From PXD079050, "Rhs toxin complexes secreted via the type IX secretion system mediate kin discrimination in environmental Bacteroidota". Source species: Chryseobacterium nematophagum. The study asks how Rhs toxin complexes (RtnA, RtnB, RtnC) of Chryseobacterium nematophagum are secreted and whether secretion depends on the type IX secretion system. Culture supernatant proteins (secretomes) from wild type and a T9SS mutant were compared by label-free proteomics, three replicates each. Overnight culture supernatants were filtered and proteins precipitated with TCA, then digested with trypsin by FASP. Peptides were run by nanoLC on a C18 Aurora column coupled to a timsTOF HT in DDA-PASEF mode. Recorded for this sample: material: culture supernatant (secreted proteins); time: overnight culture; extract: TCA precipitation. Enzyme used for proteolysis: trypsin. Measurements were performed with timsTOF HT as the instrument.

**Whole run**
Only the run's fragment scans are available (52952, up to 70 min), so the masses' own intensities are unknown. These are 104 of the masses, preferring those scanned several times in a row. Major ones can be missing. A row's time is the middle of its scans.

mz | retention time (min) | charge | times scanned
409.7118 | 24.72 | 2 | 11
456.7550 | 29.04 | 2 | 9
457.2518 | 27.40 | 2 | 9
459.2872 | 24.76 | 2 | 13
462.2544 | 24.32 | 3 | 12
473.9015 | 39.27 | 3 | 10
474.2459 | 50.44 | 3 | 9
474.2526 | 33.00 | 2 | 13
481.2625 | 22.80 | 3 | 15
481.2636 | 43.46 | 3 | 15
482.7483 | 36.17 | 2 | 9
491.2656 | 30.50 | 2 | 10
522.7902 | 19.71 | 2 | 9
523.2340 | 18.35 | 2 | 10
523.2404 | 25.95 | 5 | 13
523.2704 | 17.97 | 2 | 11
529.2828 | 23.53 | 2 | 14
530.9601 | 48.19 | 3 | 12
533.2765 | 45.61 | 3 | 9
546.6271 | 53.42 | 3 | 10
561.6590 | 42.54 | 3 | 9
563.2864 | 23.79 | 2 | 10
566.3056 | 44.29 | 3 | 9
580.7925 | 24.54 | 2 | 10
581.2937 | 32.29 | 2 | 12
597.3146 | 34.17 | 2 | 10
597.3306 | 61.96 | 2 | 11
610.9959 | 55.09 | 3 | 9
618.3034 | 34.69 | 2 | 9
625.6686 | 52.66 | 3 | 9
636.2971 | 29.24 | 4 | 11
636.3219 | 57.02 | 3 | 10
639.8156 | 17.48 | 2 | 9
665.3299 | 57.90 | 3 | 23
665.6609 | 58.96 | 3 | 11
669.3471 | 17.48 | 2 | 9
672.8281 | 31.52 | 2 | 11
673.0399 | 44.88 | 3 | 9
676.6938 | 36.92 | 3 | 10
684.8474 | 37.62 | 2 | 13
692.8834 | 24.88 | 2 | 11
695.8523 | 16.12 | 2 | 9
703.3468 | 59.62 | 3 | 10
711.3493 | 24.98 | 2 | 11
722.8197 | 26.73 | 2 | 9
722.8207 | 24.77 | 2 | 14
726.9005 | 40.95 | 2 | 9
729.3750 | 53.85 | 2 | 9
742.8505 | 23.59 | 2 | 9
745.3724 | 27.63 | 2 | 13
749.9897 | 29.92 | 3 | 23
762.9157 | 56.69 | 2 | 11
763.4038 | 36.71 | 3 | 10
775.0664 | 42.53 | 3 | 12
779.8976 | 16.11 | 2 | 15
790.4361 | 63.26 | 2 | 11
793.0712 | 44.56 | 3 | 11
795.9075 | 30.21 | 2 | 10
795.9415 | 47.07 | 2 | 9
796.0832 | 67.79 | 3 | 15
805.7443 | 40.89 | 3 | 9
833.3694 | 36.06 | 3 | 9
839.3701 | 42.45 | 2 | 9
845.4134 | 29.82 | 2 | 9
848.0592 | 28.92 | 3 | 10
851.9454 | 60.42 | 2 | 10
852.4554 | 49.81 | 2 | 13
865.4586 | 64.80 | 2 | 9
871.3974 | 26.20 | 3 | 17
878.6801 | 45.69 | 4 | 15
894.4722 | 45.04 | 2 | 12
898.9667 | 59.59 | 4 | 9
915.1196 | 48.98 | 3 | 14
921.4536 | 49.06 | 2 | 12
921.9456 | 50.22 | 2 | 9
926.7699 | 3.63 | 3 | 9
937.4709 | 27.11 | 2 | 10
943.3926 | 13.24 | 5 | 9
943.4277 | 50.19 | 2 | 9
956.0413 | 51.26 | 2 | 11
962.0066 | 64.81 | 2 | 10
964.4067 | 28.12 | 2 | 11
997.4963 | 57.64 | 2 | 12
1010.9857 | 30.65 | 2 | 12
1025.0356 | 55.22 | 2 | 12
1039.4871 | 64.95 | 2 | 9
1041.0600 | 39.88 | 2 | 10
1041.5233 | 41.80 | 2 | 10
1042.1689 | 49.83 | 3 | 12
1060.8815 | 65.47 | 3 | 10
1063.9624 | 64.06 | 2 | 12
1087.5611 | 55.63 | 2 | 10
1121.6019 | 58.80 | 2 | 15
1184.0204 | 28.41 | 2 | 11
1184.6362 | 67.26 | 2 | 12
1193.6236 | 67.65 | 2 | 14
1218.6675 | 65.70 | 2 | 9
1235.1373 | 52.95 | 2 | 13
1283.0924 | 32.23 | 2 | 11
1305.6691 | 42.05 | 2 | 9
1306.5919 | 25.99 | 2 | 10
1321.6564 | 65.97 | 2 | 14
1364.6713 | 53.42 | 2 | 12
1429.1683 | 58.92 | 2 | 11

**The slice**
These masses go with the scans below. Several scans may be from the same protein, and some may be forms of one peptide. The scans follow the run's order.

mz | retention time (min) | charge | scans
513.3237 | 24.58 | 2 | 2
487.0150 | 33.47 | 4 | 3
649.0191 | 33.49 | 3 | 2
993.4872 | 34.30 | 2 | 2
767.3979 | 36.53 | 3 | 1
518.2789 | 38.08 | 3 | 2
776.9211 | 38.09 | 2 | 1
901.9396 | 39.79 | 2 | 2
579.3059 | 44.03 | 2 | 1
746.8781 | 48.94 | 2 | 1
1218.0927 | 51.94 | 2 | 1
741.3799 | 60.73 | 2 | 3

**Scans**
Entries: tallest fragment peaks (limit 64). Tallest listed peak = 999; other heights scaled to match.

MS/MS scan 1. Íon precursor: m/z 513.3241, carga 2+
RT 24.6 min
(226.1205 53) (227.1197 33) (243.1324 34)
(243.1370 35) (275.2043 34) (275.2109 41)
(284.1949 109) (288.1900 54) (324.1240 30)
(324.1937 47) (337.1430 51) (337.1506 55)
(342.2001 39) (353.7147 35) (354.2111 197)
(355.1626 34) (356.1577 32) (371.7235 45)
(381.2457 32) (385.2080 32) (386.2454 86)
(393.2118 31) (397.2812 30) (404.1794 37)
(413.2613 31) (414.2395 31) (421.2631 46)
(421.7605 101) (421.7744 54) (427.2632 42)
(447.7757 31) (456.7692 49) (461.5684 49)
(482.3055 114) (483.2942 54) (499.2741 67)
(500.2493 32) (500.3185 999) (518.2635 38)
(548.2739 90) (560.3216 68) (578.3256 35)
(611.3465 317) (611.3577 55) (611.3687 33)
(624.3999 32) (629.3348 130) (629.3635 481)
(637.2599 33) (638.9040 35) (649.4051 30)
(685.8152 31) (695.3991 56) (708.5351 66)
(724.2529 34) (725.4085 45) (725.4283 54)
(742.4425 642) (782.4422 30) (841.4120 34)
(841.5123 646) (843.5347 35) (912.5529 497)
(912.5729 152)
Possible sequences:
1. LAVLEPQKK, almost certain
Fragment matches:
mz,ion
226.1205,internal PQ
243.1324,internal LE
275.2109,y2
284.1949,b3
324.1937,internal VLE-H2O
337.1506,internal EPQ-H2O
342.2001,internal VLE
354.2111,internal PQK
355.1626,internal EPQ
371.7235,y6^2
386.2454,y3-NH3
397.2812,b4
421.2631,y7^2
447.7757,y8-H2O^2
482.3055,y4-H2O
483.2942,y4-NH3
500.3185,y4
611.3465,y5-H2O
629.3635,y5
725.4283,y6-NH3
742.4425,y6
841.5123,y7
912.5529,y8

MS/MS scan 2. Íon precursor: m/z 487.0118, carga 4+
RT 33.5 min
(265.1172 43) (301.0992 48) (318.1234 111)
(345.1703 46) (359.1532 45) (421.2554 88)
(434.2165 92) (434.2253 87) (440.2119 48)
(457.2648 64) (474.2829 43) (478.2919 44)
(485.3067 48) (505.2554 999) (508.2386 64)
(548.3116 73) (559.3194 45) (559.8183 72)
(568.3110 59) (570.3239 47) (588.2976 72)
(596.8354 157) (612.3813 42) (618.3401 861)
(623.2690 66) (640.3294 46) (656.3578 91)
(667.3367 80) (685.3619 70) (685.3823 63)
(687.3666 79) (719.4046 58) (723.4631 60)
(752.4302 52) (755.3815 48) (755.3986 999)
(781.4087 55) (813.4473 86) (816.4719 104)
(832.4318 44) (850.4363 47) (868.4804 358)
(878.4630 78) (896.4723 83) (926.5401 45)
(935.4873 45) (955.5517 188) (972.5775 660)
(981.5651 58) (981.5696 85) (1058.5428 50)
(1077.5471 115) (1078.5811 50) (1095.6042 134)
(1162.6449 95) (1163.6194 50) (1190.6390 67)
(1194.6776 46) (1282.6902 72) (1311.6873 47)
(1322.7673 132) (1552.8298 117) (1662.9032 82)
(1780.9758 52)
Possible sequences:
1. YTKDDKVNLIHIAVC(cam)R, almost certain
Fragment matches:
mz,ion
265.1172,b2
318.1234,y2-NH3
359.1532,internal KDD
421.2554,internal HIAV
434.2165,y3
505.2554,y4
508.2386,b4
548.3116,y9^2
618.3401,y5
623.2690,b5
719.4046,y12^2
755.3986,y6
832.4318,b7-H2O
850.4363,b7
868.4804,y7
981.5651,y8
1077.5471,b9
1078.5811,y9-NH3
1095.6042,y9
1162.6449,a10
1190.6390,b10
1194.6776,y10
1322.7673,y11
1552.8298,y13
1662.9032,y14-H2O

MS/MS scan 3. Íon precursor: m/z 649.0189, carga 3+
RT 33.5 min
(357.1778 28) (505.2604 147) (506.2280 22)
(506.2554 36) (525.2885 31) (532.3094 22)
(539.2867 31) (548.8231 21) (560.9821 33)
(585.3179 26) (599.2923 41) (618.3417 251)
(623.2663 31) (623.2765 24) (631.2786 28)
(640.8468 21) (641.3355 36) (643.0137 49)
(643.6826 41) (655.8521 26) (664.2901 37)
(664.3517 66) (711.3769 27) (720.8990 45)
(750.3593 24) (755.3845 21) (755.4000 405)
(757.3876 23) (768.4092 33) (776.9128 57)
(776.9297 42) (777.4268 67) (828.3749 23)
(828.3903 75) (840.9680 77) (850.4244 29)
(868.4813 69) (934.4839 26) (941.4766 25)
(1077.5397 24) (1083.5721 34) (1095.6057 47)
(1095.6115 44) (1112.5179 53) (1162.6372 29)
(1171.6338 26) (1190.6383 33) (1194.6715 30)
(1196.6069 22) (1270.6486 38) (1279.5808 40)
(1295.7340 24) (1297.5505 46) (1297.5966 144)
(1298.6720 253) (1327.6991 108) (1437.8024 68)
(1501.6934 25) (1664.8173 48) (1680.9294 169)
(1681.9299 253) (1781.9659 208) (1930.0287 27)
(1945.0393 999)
The same neutral mass as scan 2, in a different charge state and at about the same time. Shared peaks include scan 2's b9, b10, y4, y5, y6, y7, y9 and y10.
Possible sequences:
1. YTKDDKVNLIHIAVC(cam)R, almost certain
Fragment matches:
mz,ion
505.2604,y4
539.2867,b9^2
560.9821,y14^3
618.3417,y5
623.2663,b5
643.0137,prec-H2O^3
655.8521,b11-NH3^2
664.3517,b11^2
720.8990,b12^2
755.4000,y6
768.4092,y13-NH3^2
776.9128,y13^2
840.9680,y14^2
850.4244,b7
868.4813,y7
1077.5397,b9
1095.6115,y9
1190.6383,b10
1194.6715,y10
1327.6991,b11
1437.8024,y12
1680.9294,y14
1681.9299,y14 isotope
1781.9659,y15
1945.0393,prec

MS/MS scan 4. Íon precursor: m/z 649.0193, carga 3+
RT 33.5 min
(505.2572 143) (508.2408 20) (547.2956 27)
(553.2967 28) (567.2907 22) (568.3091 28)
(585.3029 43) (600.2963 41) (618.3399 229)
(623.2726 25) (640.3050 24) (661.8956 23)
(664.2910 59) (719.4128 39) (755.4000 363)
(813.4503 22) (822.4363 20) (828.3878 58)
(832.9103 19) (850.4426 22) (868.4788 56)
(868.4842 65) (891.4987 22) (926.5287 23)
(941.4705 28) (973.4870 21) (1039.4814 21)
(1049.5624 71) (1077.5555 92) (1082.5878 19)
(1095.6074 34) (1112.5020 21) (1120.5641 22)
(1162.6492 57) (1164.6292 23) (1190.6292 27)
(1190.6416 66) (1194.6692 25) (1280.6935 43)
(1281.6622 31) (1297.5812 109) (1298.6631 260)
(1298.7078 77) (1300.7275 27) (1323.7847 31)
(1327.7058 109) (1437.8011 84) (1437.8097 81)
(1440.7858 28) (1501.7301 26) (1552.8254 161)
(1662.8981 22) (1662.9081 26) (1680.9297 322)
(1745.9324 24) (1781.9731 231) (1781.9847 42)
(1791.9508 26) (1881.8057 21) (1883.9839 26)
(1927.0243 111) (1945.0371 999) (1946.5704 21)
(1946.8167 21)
The same precursor as scan 3 and at about the same time. Shared peaks include scan 3's y5, y6, y7, y9, y10, y12, y14 and y15.
Possible sequences:
1. YTKDDKVNLIHIAVC(cam)R, almost certain
Fragment matches:
mz,ion
505.2572,y4
508.2408,b4
618.3399,y5
623.2726,b5
661.8956,y11^2
719.4128,y12^2
755.4000,y6
822.4363,a7
850.4426,b7
868.4842,y7
891.4987,y15^2
1049.5624,a9
1077.5555,b9
1095.6074,y9
1162.6492,a10
1190.6416,b10
1194.6692,y10
1327.7058,b11
1437.8011,y12
1440.7858,b12
1552.8254,y13
1662.9081,y14-H2O
1680.9297,y14
1781.9731,y15
1945.0371,prec

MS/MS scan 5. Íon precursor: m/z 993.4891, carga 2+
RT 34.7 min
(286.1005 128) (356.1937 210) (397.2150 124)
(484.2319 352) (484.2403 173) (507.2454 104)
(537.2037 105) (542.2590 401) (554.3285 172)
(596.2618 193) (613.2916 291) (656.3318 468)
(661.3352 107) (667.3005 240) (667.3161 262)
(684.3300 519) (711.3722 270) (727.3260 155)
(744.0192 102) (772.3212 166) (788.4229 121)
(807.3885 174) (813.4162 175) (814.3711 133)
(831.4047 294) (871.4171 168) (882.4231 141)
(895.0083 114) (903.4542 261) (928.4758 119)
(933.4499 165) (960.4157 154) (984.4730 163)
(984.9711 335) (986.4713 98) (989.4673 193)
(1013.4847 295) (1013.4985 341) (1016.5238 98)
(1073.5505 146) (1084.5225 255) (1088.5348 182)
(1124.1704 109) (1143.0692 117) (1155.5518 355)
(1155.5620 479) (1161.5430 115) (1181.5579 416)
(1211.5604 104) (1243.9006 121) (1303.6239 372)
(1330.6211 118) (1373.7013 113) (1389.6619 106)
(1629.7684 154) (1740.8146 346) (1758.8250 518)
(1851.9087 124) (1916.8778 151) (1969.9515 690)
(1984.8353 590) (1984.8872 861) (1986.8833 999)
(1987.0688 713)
Possible sequences:
1. LNQGEAAFAASNTNISSYK, almost certain
Fragment matches:
mz,ion
356.1937,b3
397.2150,y3
484.2403,y4
507.2454,y9^2
542.2590,b5
596.2618,b6-NH3
613.2916,b6
656.3318,a7
667.3005,b7-NH3
684.3300,b7
711.3722,y6
807.3885,y16-NH3^2
814.3711,b8-NH3
831.4047,b8
871.4171,y17-NH3^2
984.4730,prec-H2O^2
984.9711,prec-NH3^2
1013.4847,y9
1084.5225,y10
1155.5620,y11
1389.6619,b14
1740.8146,y17-H2O
1758.8250,y17

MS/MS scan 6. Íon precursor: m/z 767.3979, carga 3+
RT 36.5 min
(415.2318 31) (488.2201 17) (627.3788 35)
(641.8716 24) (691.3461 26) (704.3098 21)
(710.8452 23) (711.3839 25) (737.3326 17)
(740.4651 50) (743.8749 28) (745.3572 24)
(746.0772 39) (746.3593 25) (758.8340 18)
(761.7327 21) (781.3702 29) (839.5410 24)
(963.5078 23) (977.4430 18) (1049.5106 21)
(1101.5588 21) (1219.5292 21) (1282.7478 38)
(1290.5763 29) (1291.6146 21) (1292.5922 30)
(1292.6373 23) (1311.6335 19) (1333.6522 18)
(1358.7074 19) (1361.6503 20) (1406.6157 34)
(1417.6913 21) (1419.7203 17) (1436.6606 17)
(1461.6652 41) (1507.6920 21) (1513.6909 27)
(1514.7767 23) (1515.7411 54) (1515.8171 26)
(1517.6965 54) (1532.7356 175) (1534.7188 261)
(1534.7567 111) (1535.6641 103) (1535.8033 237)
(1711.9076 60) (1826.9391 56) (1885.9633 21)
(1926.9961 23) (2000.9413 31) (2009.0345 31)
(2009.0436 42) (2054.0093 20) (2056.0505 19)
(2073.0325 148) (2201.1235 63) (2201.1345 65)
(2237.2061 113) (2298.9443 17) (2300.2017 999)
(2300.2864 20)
Possible sequences:
1. VKM(ox)VDWQDGEEKVIIVGPNK, highly likely
Fragment matches:
mz,ion
415.2318,y4
627.3788,y6
641.8716,y12^2
711.3839,b6-CH4SO
740.4651,y7
761.7327,prec-NH3^3
839.5410,y8
963.5078,y17^2
1282.7478,y12
1461.6652,b12
1711.9076,y15
1826.9391,y16
1885.9633,b16
2009.0345,y18-CH4SO
2073.0325,y18
2201.1235,y19
2300.2017,prec

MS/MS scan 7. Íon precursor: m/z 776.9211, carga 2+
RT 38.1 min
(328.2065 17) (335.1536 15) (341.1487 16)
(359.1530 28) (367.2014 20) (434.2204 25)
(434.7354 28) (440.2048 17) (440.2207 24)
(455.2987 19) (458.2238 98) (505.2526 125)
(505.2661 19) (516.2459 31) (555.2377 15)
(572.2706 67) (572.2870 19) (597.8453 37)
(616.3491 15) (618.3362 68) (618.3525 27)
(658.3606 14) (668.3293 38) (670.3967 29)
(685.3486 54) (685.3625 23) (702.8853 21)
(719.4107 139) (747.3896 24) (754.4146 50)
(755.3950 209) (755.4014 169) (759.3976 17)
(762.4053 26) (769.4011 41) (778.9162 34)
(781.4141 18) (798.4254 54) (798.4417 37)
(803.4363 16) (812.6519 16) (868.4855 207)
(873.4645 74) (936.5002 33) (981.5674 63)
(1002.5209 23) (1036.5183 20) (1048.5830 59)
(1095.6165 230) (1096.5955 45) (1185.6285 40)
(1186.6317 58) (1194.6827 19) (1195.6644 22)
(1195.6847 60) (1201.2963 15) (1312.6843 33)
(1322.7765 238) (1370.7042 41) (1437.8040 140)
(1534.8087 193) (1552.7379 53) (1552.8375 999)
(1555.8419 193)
Compared with scan 2, the neutral mass is about 392.19 Da lighter. Shared peaks include scan 2's y5, y6, y7, y8, y9, y10, y11 and y12^2. Shifted by that mass: that scan's b9 to 685.3486 (b6 here), b10 to 798.4417 (b7 here).
Possible sequences:
1. DDKVNLIHIAVC(cam)R, almost certain
Fragment matches:
mz,ion
335.1536,y2
341.1487,b3-H2O
359.1530,b3
434.2204,y3
440.2207,b4-H2O
455.2987,internal KVNL
458.2238,b4
505.2526,y4
555.2377,b5-NH3
572.2706,b5
597.8453,y10^2
618.3362,y5
668.3293,b6-NH3
685.3486,b6
719.4107,y12^2
755.3950,y6
781.4141,b7-NH3
798.4417,b7
868.4855,y7
981.5674,y8
1048.5830,b9
1095.6165,y9
1194.6827,y10
1322.7765,y11
1437.8040,y12
1552.8375,prec

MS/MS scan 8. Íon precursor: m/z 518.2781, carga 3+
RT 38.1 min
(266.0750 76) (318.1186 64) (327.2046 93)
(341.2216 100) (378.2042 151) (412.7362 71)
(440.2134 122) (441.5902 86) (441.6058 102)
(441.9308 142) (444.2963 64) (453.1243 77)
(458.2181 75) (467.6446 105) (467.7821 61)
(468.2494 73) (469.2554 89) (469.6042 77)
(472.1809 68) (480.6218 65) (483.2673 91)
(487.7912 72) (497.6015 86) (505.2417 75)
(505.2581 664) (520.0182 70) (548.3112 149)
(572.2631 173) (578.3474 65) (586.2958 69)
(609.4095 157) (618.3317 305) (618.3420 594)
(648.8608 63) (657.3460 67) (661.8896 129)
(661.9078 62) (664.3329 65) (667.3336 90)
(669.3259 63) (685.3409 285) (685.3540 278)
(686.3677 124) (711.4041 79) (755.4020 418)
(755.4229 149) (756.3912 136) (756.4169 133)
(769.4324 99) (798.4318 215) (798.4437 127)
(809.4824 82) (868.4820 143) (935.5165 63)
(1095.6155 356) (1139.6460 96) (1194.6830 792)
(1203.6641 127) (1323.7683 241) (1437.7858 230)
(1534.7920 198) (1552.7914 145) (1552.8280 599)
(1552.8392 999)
The same neutral mass as scan 7, in a different charge state and at about the same time. Recurring here: that scan's b7, y4, y5, y6, y7, y9, y10 and y12.
Possible sequences:
1. DDKVNLIHIAVC(cam)R, almost certain
Fragment matches:
mz,ion
318.1186,y2-NH3
327.2046,internal VNL
341.2216,internal NLI
378.2042,y6^2
440.2134,b4-H2O
468.2494,b8^2
505.2581,y4
548.3112,y9^2
572.2631,b5
618.3420,y5
661.8896,y11^2
667.3336,b6-H2O
685.3540,b6
755.4020,y6
798.4318,b7
868.4820,y7
1095.6155,y9
1194.6830,y10
1437.7858,y12
1552.8280,prec

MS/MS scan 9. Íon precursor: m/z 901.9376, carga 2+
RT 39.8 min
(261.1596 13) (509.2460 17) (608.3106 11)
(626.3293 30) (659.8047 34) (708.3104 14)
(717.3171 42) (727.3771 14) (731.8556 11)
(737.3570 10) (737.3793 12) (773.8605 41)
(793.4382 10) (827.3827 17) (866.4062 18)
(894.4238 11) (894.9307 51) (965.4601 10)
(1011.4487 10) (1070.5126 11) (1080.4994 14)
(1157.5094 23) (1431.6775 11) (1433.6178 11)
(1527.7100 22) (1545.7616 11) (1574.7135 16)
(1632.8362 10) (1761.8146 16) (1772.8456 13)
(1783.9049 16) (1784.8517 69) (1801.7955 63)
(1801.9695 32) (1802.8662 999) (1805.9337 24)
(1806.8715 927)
Possible sequences:
1. KIEQFFEDNFQTEK, about even
Fragment matches:
mz,ion
708.3104,y11-NH3^2
793.4382,b6
1157.5094,y9
1527.7100,b12
1802.8662,prec

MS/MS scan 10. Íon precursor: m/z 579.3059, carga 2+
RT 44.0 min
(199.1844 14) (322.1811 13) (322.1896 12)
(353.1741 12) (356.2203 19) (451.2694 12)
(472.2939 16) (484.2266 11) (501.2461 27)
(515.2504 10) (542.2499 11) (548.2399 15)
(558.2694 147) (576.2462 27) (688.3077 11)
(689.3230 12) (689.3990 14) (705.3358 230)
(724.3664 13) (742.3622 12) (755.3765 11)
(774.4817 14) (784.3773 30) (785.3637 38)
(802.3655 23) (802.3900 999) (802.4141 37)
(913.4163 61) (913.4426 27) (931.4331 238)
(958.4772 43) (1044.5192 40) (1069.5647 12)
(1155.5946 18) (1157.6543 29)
Possible sequences:
1. LLEPFGYYR, almost certain
Fragment matches:
mz,ion
199.1844,a2
353.1741,y5^2
356.2203,b3
484.2266,y3-NH3
501.2461,y3
558.2694,y4
688.3077,y5-NH3
705.3358,y5
785.3637,y6-NH3
802.3900,y6
802.4141,b7-H2O
913.4163,y7-H2O
931.4331,y7
1044.5192,y8

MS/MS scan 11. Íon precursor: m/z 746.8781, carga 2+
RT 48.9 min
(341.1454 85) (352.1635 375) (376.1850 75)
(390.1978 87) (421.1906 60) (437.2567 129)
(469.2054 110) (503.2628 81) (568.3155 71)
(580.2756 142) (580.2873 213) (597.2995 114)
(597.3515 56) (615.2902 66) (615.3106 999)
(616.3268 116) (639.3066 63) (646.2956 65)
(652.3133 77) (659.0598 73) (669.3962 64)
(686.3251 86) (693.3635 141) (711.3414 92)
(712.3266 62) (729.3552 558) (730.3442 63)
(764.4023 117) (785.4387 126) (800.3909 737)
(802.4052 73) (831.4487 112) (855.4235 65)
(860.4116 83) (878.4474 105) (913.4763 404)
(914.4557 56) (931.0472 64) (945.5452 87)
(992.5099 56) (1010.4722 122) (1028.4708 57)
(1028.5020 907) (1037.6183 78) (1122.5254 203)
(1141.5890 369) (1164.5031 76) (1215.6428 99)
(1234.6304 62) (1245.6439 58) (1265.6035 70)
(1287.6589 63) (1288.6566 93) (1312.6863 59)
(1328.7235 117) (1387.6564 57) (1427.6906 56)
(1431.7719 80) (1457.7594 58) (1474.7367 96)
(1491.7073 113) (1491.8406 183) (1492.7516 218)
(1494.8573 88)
Possible sequences:
1. FGFIDLANPQDQK, almost certain
Fragment matches:
mz,ion
341.1454,internal PQD
352.1635,b3
376.1850,internal FID
390.1978,y3
469.2054,internal PQDQ
580.2756,b5
597.2995,y5-H2O
615.3106,y5
693.3635,b6
711.3414,y6-H2O
712.3266,y6-NH3
729.3552,y6
764.4023,b7
800.3909,y7
878.4474,b8
913.4763,y8
1028.5020,y9
1141.5890,y10
1288.6566,y11
1492.7516,prec

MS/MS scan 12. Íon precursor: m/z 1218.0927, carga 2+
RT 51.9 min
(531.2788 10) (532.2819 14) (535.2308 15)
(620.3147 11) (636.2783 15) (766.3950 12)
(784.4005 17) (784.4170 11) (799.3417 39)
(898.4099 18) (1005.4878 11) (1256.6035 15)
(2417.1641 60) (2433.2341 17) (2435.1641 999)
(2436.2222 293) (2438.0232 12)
Possible sequences:
1. LGTFVSDPTNFSSALVYTC(cam)GGNK, about even
Fragment matches:
mz,ion
535.2308,y5
636.2783,y6
799.3417,y7
898.4099,y8
1256.6035,y12
2435.1641,prec

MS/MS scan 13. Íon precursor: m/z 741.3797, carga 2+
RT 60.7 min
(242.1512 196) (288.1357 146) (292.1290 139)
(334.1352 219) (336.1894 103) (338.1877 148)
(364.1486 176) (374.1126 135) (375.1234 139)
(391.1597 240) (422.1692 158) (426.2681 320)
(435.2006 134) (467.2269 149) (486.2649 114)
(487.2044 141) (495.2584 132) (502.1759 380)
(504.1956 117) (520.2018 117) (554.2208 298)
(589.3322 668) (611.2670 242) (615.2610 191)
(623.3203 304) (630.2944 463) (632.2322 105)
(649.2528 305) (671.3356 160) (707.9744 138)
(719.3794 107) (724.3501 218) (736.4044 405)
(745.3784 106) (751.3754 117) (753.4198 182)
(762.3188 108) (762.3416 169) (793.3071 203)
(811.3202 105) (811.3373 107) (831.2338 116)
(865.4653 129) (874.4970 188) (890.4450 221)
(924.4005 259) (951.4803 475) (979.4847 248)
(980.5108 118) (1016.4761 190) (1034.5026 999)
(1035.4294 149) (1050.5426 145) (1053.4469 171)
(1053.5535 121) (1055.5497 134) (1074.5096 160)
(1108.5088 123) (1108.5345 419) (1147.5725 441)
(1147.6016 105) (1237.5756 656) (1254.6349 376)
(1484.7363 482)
Possible sequences:
1. AIIQYFQDEELI, almost certain
Fragment matches:
mz,ion
426.2681,b4
589.3322,b5
719.3794,b6-NH3
736.4044,b6
979.4847,b8
1108.5345,b9
1237.5756,b10

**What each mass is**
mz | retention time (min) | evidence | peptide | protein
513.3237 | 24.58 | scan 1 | LAVLEPQKK | Glycosyl hydrolase (A0A3M7LE84)
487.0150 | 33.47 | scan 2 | YTKDDKVNLIHIAVC(cam)R | Uncharacterized protein (A0A3M7LFK8)
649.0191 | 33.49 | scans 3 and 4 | YTKDDKVNLIHIAVC(cam)R | Uncharacterized protein (A0A3M7LFK8)
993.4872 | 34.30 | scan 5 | LNQGEAAFAASNTNISSYK | Glycosyl hydrolase (A0A3M7LE84)
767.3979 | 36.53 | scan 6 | VKM(ox)VDWQDGEEKVIIVGPNK | DUF4377 domain-containing protein (A0A3M7L7L4)
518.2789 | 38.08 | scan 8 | DDKVNLIHIAVC(cam)R | Uncharacterized protein (A0A3M7LFK8)
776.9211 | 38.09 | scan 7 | DDKVNLIHIAVC(cam)R | Uncharacterized protein (A0A3M7LFK8)
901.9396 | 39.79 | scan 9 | KIEQFFEDNFQTEK (uncertain) | Uncharacterized protein (A0A3M7LFK8), if the peptide is right
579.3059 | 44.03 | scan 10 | LLEPFGYYR | Uncharacterized protein (A0A3M7LFK8)
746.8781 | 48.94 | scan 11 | FGFIDLANPQDQK | Glycosyl hydrolase (A0A3M7LE84)
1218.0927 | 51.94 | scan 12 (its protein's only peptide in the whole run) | LGTFVSDPTNFSSALVYTC(cam)GGNK (uncertain) | Fibrobacter succinogenes major paralogous domain-containing protein (A0A3M7L9H8), if the peptide is right (rests on one peptide)
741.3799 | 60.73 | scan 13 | AIIQYFQDEELI | Uncharacterized protein (A0A3M7LFK8)

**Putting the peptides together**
- Scans 1, 5 and 11: 3 peptides of Glycosyl hydrolase (D1632_09345, A0A3M7LE84). These scans cover residues 53-65, 145-153 and 170-188 of its 342 residues.
- Scans 2, 3, 4, 7, 8, 10 and 13: 4 peptides of Uncharacterized protein (D1632_03075, A0A3M7LFK8). These scans cover residues 46-70 and 102-113 of its 113 residues. Scan 9 may belong here too.